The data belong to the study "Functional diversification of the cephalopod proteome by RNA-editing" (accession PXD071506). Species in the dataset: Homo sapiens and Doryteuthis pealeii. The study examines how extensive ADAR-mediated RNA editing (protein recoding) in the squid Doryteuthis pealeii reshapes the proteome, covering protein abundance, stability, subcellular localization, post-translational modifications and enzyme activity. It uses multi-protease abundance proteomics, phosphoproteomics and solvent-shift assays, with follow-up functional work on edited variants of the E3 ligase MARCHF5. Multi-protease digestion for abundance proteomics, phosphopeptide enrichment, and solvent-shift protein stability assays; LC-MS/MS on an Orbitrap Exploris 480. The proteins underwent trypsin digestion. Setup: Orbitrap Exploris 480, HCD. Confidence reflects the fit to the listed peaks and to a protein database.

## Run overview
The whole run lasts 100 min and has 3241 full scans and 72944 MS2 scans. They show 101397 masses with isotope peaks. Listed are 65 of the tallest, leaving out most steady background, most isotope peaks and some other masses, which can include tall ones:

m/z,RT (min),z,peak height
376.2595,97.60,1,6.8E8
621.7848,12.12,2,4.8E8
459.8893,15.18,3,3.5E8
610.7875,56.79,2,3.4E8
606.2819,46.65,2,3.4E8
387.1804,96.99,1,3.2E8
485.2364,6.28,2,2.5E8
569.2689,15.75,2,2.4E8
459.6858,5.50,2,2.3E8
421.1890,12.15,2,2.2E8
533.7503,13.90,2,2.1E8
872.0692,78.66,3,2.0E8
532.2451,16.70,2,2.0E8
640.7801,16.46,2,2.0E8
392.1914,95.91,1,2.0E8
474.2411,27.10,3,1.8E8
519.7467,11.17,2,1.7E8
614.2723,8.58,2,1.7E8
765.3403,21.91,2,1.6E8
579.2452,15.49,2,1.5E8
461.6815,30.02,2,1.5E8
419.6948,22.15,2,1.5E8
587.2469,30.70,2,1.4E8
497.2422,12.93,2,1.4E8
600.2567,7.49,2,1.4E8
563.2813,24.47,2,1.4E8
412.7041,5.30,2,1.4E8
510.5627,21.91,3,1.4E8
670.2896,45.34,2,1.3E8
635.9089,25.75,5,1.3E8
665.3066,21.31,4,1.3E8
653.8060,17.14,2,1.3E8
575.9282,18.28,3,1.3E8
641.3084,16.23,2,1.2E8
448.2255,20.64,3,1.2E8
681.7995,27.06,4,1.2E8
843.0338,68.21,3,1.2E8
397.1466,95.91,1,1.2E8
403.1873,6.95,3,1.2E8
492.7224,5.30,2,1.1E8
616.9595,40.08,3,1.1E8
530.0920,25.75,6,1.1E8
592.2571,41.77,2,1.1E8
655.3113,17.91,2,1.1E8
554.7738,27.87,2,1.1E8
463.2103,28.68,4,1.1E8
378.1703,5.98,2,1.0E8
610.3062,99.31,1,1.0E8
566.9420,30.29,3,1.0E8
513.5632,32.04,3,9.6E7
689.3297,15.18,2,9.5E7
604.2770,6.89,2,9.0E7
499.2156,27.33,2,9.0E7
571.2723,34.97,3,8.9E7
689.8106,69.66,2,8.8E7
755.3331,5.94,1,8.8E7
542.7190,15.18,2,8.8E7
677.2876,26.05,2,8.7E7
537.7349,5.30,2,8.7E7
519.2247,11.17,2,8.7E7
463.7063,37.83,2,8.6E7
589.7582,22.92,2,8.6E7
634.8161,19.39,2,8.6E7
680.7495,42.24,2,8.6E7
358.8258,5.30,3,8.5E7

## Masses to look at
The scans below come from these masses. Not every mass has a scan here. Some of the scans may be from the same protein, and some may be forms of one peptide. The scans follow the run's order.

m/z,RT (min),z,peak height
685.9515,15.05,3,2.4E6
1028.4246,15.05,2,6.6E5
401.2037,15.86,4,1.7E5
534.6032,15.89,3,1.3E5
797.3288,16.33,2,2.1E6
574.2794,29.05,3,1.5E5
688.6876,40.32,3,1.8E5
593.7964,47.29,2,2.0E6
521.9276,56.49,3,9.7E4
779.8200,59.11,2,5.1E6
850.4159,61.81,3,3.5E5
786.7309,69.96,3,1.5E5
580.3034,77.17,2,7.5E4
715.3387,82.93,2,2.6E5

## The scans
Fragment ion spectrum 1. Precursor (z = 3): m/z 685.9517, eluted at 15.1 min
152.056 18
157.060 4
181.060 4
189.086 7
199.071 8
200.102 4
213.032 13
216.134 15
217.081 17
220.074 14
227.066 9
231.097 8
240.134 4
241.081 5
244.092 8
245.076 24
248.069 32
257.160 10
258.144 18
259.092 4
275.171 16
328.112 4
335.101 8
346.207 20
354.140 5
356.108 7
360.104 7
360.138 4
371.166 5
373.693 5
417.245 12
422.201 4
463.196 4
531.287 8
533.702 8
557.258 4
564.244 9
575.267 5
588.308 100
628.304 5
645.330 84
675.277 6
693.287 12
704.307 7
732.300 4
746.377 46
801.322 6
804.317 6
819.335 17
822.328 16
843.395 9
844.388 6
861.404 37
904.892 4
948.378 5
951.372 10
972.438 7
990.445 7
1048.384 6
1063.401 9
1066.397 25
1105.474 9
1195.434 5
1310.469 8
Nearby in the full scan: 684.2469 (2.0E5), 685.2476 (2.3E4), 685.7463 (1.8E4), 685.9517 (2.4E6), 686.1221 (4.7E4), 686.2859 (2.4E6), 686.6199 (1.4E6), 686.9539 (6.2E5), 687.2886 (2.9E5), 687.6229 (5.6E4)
Top hit: SC[Carbamidomethyl]SKTEEEDEDTGGNAAQK - 99%
Source protein: Kinesin heavy chain (P21613, Doryteuthis pealeii)
Ion assignments:
189.086 internal-DT-CO
199.071 internal-DT-H2O
200.102 internal-AQ
216.134 internal-SK
217.081 internal-DT
220.074 a2
227.066 internal-ED-H2O
231.097 internal-TE
241.081 internal-EE-H2O
245.076 internal-ED
248.069 b2
257.160 y2-H2O
258.144 y2-NH3
259.092 internal-EE
275.171 y2
335.101 b3
346.207 y3
360.104 internal-DED
360.138 internal-TEE
373.693 y8++
417.245 y4
422.201 y9-H2O++
463.196 b4
531.287 y5
533.702 b9++
564.244 b5
588.308 y6
628.304 y7-NH3
645.330 y7
675.277 b6-H2O
693.287 b6
746.377 y8
804.317 b7-H2O
822.328 b7
843.395 y9-H2O
861.404 y9
904.892 y17++
951.372 b8
972.438 y10-H2O
990.445 y10
1048.384 b9-H2O
1066.397 b9
1105.474 y11
1195.434 b10
1310.469 b11

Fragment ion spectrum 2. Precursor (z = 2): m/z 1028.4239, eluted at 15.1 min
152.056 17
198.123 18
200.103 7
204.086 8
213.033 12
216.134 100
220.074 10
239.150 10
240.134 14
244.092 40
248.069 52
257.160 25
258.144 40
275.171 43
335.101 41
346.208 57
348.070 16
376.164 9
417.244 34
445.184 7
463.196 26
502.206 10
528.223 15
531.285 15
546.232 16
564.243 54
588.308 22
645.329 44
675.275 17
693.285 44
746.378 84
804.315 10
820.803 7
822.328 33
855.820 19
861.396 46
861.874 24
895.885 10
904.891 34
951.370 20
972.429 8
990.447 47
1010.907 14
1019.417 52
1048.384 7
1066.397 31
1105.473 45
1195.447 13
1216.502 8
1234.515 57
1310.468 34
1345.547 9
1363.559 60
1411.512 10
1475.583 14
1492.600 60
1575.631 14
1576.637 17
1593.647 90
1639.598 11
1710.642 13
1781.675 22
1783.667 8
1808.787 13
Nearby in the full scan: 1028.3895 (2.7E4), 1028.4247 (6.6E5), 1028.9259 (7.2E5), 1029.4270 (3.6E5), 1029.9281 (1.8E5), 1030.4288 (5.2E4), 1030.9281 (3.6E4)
The same neutral mass as scan 1, in a different charge state and at about the same time. Recurring here: that scan's y5, y6, y7, y8, y9, y10, y11 and y17++.
Top hit: SC[Carbamidomethyl]SKTEEEDEDTGGNAAQK - 99%
Source protein: Kinesin heavy chain (P21613, Doryteuthis pealeii)
Ion assignments:
198.123 internal-SK-H2O
200.103 internal-AQ
216.134 internal-SK
220.074 a2
248.069 b2
257.160 y2-H2O
258.144 y2-NH3
275.171 y2
335.101 b3
346.208 y3
376.164 internal-C[Carbamidomethyl]SK
417.244 y4
445.184 b4-H2O
463.196 b4
531.285 y5
546.232 b5-H2O
564.243 b5
588.308 y6
645.329 y7
675.275 b6-H2O
693.285 b6
746.378 y8
804.315 b7-H2O
822.328 b7
855.820 b16++
861.396 y9
895.885 y17-H2O++
904.891 y17++
951.370 b8
972.429 y10-H2O
990.447 y10
1019.417 precursor-H2O++
1048.384 b9-H2O
1066.397 b9
1105.473 y11
1195.447 b10
1216.502 y12-H2O
1234.515 y12
1310.468 b11
1345.547 y13-H2O
1363.559 y13
1411.512 b12
1475.583 y14-NH3
1492.600 y14
1575.631 y15-H2O
1576.637 y15-H2O iso1
1593.647 y15
1639.598 b15
1710.642 b16
1781.675 b17
1808.787 y17

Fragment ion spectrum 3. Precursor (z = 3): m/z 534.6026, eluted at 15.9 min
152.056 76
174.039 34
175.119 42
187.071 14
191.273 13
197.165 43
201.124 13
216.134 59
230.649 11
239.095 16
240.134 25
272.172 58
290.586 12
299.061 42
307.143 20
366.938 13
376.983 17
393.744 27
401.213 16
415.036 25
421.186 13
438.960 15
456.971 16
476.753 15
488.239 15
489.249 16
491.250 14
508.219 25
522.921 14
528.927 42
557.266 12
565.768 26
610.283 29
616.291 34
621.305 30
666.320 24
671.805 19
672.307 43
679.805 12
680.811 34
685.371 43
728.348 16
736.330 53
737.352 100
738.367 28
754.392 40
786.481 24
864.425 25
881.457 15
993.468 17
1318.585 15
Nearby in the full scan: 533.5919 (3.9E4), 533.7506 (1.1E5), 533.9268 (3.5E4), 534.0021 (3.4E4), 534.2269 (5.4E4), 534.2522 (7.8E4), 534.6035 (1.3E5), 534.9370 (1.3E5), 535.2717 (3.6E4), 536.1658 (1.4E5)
Top hit: KIETHEKDLSNC[Carbamidomethyl]K - 99%
Source protein: Kinesin heavy chain (P21613, Doryteuthis pealeii)
Ion assignments:
307.143 y2
421.186 y3
491.250 b8++
508.219 y4
528.927 precursor-NH3+++
565.768 y9++
616.291 y10++
621.305 y5
671.805 y11-H2O++
680.811 y11++
728.348 b12++
736.330 y6
737.352 y12++
864.425 y7
993.468 y8

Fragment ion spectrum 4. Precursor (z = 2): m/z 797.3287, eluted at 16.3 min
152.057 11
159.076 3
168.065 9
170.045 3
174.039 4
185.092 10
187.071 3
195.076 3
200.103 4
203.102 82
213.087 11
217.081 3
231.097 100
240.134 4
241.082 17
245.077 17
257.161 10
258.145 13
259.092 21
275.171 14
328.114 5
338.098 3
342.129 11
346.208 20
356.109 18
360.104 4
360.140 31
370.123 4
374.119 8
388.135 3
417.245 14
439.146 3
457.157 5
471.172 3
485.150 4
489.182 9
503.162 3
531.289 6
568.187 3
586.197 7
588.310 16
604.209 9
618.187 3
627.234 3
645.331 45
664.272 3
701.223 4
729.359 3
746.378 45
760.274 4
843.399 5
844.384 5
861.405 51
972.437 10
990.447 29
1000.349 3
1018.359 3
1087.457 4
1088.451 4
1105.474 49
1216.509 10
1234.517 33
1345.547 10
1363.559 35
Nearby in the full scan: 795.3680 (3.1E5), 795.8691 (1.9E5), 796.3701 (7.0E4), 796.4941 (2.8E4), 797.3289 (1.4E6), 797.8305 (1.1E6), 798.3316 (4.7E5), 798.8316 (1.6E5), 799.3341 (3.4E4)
Relative to scan 2, the neutral mass is about 462.19 Da lighter. The peaks in common include that scan's y6, y7, y8, y9, y10, y11, y12 and y13. Shifted by that mass: scan 2's b6 to 231.097 (b2 here), b7 to 360.140 (b3 here), b8 to 489.182 (b4 here), b9 to 604.209 (b5 here).
Top hit: TEEEDEDTGGNAAQK - 99%
Source protein: Kinesin heavy chain (P21613, Doryteuthis pealeii)
Ion assignments:
159.076 internal-TG
200.103 internal-AQ
203.102 a2
213.087 b2-H2O
217.081 internal-DT
231.097 b2
241.082 internal-EE-H2O
245.077 internal-ED
257.161 y2-H2O
258.145 y2-NH3
259.092 internal-EE
275.171 y2
342.129 b3-H2O
346.208 y3
356.109 internal-EED-H2O
360.104 internal-DED
360.140 b3
370.123 internal-EEE-H2O
374.119 internal-EED
388.135 internal-EEE
417.245 y4
471.172 b4-H2O
489.182 b4
503.162 internal-EEED
531.289 y5
586.197 b5-H2O
588.310 y6
604.209 b5
645.331 y7
729.359 y8-NH3
746.378 y8
843.399 y9-H2O
844.384 y9-NH3
861.405 y9
972.437 y10-H2O
990.447 y10
1087.457 y11-H2O
1088.451 y11-NH3
1105.474 y11
1216.509 y12-H2O
1234.517 y12
1345.547 y13-H2O
1363.559 y13

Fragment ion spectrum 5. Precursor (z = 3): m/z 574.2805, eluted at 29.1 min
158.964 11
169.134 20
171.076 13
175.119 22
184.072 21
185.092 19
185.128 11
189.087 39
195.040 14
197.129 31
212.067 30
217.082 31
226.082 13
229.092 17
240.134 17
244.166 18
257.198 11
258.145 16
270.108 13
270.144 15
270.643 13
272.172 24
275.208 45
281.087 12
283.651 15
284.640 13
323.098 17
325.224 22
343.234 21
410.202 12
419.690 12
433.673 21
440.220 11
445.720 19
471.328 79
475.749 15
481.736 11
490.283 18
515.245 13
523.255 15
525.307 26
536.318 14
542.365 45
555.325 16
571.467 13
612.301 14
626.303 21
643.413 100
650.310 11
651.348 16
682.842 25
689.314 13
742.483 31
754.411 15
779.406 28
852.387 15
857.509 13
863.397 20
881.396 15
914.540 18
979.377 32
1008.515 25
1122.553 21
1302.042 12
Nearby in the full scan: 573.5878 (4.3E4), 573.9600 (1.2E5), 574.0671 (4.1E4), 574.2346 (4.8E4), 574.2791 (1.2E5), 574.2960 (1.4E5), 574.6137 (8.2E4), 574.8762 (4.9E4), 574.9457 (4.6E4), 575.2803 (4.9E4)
Top hit: NNQLENTQQDNFKK - 99%
Source protein: Kinesin heavy chain (P21613, Doryteuthis pealeii)
Ion assignments:
212.067 b2-NH3
229.092 b2
257.198 y2-H2O
275.208 y2
445.720 y7-NH3++
536.318 y4
626.303 y10++
651.348 y5
682.842 y11++
779.406 y6
1008.515 y8
1122.553 y9

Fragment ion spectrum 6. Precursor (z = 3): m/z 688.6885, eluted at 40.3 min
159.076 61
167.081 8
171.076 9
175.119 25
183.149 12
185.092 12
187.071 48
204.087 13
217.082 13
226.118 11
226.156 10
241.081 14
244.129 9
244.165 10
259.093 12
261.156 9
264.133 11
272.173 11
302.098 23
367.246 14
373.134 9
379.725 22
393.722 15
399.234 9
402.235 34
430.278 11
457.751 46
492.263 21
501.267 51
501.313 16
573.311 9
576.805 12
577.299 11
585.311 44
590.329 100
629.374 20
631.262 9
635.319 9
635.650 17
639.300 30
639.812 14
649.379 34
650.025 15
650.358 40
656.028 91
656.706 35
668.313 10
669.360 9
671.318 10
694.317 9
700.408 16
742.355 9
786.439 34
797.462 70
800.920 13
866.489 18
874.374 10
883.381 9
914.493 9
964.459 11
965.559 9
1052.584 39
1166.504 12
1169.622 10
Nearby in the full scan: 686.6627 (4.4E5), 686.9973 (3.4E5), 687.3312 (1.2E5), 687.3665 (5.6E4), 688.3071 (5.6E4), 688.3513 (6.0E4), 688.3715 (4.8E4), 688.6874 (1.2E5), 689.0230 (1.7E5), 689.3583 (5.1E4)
Top hit: PIRPGQHQSVS[Phospho]PAQAAAIR - 99%
Source protein: Kinesin heavy chain (P21613, Doryteuthis pealeii)
Ion assignments:
175.119 y1
183.149 a2
367.246 b3
393.722 b7++
399.234 y8++
430.278 y4
457.751 b8++
492.263 b9-H2O++
501.267 b9++
501.313 y5
585.311 b11-H3PO4++
629.374 y6
639.812 y12++
649.379 b6
656.028 precursor-H3PO4+++
669.360 b13-H3PO4++
700.408 y7
786.439 b7
797.462 y8
866.489 y9-H3PO4
914.493 b8
964.459 y9
965.559 y10-H3PO4
1052.584 y11-H3PO4
1169.622 b11-H3PO4

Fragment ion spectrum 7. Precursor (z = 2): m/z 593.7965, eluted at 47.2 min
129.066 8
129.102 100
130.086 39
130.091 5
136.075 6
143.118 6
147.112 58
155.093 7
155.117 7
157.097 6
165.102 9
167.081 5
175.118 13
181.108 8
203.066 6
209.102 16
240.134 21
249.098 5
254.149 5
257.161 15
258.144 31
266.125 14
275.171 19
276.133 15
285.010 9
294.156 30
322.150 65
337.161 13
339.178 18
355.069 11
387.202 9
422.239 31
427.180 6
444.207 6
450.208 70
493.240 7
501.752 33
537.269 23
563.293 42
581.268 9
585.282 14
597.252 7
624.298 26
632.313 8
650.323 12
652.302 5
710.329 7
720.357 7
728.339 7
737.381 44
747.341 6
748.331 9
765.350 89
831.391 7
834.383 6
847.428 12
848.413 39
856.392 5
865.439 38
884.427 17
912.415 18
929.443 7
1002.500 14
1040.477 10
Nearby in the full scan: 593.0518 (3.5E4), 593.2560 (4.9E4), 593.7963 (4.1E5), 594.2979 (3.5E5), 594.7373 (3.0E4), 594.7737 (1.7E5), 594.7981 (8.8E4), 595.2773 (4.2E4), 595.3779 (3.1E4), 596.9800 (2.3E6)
Top hit: [Acetyl]-AAHQLSDFQK - 99%
Source protein: Calexcitin B (Q95P71, Doryteuthis pealeii)
Ion assignments:
129.102 y1-H2O
130.086 y1-NH3
147.112 y1
157.097 a2
167.081 b2-H2O
181.108 internal-AH-CO
203.066 internal-SD
209.102 internal-AH
257.161 y2-H2O
258.144 y2-NH3
266.125 internal-HQ
275.171 y2
276.133 internal-FQ
294.156 a3
322.150 b3
337.161 internal-AHQ
422.239 y3
444.207 internal-QLSD
450.208 b4
493.240 y8-NH3++
501.752 y8++
537.269 y4
563.293 b5
585.282 precursor-NH3++
624.298 y5
632.313 b6-H2O
650.323 b6
720.357 y6-NH3
737.381 y6
747.341 b7-H2O
748.331 b7-NH3
765.350 b7
847.428 y7-H2O
848.413 y7-NH3
865.439 y7
884.427 a8
912.415 b8
1002.500 y8
1040.477 b9

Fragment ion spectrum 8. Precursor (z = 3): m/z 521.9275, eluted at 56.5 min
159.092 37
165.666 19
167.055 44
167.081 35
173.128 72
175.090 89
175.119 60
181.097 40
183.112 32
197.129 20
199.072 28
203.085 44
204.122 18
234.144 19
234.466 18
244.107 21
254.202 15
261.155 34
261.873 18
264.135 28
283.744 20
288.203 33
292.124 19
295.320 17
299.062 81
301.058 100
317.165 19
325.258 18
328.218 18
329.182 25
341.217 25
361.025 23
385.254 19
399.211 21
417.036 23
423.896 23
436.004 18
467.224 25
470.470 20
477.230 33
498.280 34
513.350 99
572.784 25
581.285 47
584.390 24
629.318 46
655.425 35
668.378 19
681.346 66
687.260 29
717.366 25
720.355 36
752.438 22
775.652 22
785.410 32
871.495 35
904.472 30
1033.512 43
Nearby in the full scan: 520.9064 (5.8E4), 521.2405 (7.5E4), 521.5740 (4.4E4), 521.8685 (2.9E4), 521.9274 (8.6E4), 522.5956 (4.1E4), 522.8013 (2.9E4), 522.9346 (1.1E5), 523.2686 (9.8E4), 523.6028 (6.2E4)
Top hit: MASLQEAIKDSENK - 95%
Source protein: Kinesin heavy chain (P21613, Doryteuthis pealeii)
Ion assignments:
175.090 a2
203.085 b2
261.155 y2
329.182 internal-SLQ
477.230 y4
572.784 y10-NH3++
581.285 y10++
629.318 y11-NH3++
681.346 y12++
720.355 y6
904.472 y8
1033.512 y9

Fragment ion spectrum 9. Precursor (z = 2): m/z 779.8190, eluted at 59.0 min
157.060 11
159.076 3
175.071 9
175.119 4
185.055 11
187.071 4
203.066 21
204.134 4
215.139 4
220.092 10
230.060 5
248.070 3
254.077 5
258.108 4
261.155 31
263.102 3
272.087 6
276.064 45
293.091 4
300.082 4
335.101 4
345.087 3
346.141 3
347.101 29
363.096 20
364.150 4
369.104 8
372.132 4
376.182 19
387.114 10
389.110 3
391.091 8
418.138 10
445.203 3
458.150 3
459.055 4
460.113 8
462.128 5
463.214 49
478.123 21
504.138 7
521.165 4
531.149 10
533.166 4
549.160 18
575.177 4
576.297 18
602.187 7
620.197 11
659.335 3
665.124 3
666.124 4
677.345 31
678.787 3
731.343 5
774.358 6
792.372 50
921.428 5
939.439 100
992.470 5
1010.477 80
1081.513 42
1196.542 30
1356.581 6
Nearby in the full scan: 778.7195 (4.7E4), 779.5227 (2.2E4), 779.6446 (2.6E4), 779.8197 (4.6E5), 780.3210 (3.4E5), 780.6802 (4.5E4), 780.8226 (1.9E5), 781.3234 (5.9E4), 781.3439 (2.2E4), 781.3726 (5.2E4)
Top hit: SDC[Carbamidomethyl]DAAFDTLSDGGK - 99%
Source protein: Calexcitin B (Q95P71, Doryteuthis pealeii)
Ion assignments:
159.076 internal-DA-CO
175.071 a2
185.055 b2-H2O
187.071 internal-DA
203.066 b2
204.134 y2
215.139 internal-TL
248.070 internal-DC[Carbamidomethyl]-CO
258.108 internal-DAA
261.155 y3
263.102 internal-FD
276.064 internal-DC[Carbamidomethyl]
335.101 a3
345.087 b3-H2O
346.141 internal-FDT-H2O
347.101 internal-C[Carbamidomethyl]DA
363.096 b3
364.150 internal-FDT
376.182 y4
391.091 internal-DC[Carbamidomethyl]D
418.138 internal-C[Carbamidomethyl]DAA
445.203 y5-H2O
460.113 b4-H2O
462.128 internal-DC[Carbamidomethyl]DA
463.214 y5
478.123 b4
521.165 a5
531.149 b5-H2O
549.160 b5
576.297 y6
602.187 b6-H2O
620.197 b6
659.335 y7-H2O
677.345 y7
678.787 y13++
774.358 y8-H2O
792.372 y8
921.428 y9-H2O
939.439 y9
992.470 y10-H2O
1010.477 y10
1081.513 y11
1196.542 y12
1356.581 y13

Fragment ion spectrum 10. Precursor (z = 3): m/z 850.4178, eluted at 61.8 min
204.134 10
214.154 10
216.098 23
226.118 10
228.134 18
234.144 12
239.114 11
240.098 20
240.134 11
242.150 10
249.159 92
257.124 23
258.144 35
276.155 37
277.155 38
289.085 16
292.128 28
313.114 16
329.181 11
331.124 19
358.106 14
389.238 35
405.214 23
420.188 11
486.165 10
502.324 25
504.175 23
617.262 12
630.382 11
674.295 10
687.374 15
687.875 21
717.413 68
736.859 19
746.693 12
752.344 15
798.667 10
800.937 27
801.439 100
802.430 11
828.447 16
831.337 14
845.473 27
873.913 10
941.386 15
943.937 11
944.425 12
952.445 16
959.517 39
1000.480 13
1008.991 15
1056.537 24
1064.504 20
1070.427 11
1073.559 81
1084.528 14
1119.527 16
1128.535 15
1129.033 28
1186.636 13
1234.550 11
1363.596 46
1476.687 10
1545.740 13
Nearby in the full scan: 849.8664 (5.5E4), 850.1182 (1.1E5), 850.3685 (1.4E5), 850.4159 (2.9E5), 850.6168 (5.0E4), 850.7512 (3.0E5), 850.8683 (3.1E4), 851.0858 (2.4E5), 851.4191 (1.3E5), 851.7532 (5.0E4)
Top hit: LYQQLDDKDDEINNQSQLIEK - 99%
Source protein: Kinesin heavy chain (P21613, Doryteuthis pealeii)
Ion assignments:
214.154 internal-QL-CO
216.098 internal-QS
228.134 internal-IN
242.150 internal-QL
249.159 a2
257.124 internal-QQ
258.144 y2-H2O
276.155 y2
277.155 b2
292.128 internal-YQ
329.181 internal-SQL
389.238 y3
405.214 b3
420.188 internal-YQQ
502.324 y4
630.382 y5
717.413 y6
828.447 y7-NH3
845.473 y7
943.937 y16-NH3++
952.445 y16++
959.517 y8
1000.480 y17-NH3++
1008.991 y17++
1056.537 y9-NH3
1064.504 y18-NH3++
1073.559 y9
1119.527 b9
1128.535 b19-H2O++
1129.033 b19-NH3++
1186.636 y10
1234.550 b10
1363.596 b11
1476.687 b12
1545.740 y13

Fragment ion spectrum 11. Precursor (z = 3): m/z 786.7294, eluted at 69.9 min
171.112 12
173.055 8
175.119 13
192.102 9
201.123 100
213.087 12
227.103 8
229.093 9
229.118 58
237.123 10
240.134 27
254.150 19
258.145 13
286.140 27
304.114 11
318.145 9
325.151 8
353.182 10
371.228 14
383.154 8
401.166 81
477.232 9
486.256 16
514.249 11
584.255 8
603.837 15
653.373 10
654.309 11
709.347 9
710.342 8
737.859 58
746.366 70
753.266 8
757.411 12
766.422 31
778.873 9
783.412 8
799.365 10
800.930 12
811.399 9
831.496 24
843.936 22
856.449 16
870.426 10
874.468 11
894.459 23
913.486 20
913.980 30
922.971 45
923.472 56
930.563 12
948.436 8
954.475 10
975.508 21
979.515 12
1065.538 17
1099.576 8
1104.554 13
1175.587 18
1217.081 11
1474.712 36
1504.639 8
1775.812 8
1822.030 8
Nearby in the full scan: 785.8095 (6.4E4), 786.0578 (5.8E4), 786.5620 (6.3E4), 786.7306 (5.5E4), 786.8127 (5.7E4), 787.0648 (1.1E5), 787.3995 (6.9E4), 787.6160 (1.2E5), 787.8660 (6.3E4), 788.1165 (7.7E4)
Top hit: DLGDIGTIVGGNAAETKPTAGSGEK - 99%
Source protein: Kinesin heavy chain (P21613, Doryteuthis pealeii)
Ion assignments:
171.112 internal-LG
173.055 internal-GD
201.123 a2
229.093 internal-GGN
229.118 b2
258.145 a3
286.140 b3
371.228 internal-GTIV
383.154 b4-H2O
401.166 b4
477.232 y5
486.256 a5
514.249 b5
654.309 b7-H2O
709.347 y15++
737.859 y16++
746.366 y8
778.873 y17-NH3++
843.936 y18++
856.449 y9-H2O
874.468 y9
894.459 y19++
922.971 y20++
923.472 y20++ iso1
975.508 y10
979.515 y21++
1065.538 y23++
1104.554 y11
1175.587 y12
1474.712 y16

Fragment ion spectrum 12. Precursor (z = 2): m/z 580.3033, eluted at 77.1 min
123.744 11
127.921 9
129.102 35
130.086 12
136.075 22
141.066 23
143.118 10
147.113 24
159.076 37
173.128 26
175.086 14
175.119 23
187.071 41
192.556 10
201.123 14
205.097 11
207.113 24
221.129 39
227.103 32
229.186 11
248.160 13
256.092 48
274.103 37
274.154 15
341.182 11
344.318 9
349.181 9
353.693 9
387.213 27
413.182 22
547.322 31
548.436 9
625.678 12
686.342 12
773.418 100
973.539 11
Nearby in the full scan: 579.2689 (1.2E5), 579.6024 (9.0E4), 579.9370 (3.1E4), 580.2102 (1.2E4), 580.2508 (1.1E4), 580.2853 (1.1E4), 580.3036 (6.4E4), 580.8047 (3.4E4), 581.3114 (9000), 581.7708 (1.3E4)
Top hit: GESLPEWLTK - 95%
Source protein: Calexcitin B (Q95P71, Doryteuthis pealeii)
Ion assignments:
129.102 y1-H2O
130.086 y1-NH3
147.113 y1
159.076 a2
173.128 internal-SL-CO
187.071 b2
201.123 internal-SL
227.103 internal-PE
248.160 y2
256.092 b3-H2O
274.103 b3
387.213 y6++
413.182 internal-PEW
547.322 y4
773.418 y6
973.539 y8

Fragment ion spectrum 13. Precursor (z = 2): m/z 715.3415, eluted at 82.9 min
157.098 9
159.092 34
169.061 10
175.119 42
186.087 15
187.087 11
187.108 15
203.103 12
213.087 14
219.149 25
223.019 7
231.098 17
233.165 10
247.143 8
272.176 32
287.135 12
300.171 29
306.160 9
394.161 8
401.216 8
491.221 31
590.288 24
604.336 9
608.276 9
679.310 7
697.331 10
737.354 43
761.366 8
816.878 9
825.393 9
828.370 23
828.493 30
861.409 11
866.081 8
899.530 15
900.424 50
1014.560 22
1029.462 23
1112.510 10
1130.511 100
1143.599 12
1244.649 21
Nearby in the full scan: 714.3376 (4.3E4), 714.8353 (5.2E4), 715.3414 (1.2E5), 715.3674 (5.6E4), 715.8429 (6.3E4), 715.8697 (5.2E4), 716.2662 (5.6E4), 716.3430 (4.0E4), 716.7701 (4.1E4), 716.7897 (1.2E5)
Top hit: LWTEYFVSNDR - 99%
Source protein: Calexcitin B (Q95P71, Doryteuthis pealeii)
Ion assignments:
159.092 imm W
175.119 y1
187.108 internal-VS
203.103 internal-TE-CO
213.087 internal-TE-H2O
219.149 internal-FV-CO
231.098 internal-TE
247.143 internal-FV
272.176 a2
287.135 y5-NH3++
300.171 b2
394.161 internal-TEY
401.216 b3
491.221 y4
590.288 y5
737.354 y6
900.424 y7
1029.462 y8
1112.510 y9-H2O
1130.511 y9

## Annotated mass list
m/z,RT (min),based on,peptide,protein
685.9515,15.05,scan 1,SC[Carbamidomethyl]SKTEEEDEDTGGNAAQK,Kinesin heavy chain (P21613)
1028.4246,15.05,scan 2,SC[Carbamidomethyl]SKTEEEDEDTGGNAAQK,Kinesin heavy chain (P21613)
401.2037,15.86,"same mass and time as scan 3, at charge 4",KIETHEKDLSNC[Carbamidomethyl]K,Kinesin heavy chain (P21613)
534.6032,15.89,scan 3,KIETHEKDLSNC[Carbamidomethyl]K,Kinesin heavy chain (P21613)
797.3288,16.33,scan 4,TEEEDEDTGGNAAQK,Kinesin heavy chain (P21613)
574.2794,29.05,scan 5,NNQLENTQQDNFKK,Kinesin heavy chain (P21613)
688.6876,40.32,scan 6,PIRPGQHQSVS[Phospho]PAQAAAIR,Kinesin heavy chain (P21613)
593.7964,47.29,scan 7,[Acetyl]-AAHQLSDFQK,Calexcitin B (Q95P71)
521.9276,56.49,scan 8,MASLQEAIKDSENK,Kinesin heavy chain (P21613)
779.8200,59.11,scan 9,SDC[Carbamidomethyl]DAAFDTLSDGGK,Calexcitin B (Q95P71)
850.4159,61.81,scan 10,LYQQLDDKDDEINNQSQLIEK,Kinesin heavy chain (P21613)
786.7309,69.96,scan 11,DLGDIGTIVGGNAAETKPTAGSGEK,Kinesin heavy chain (P21613)
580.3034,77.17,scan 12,GESLPEWLTK,Calexcitin B (Q95P71)
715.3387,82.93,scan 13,LWTEYFVSNDR,Calexcitin B (Q95P71)

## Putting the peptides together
- Scans 1, 2, 3, 4, 5, 6, 8, 10 and 11: 8 peptides of Kinesin heavy chain (P21613, Doryteuthis pealeii). These scans cover residues 422-442, 555-579, 605-630, 640-653, 812-830 and 924-942 of its 967 residues.
- Scans 7, 9, 12 and 13: 4 peptides of Calexcitin B (Q95P71, Doryteuthis pealeii). These scans cover residues 2-11, 100-109, 143-157 and 168-178 of its 191 residues.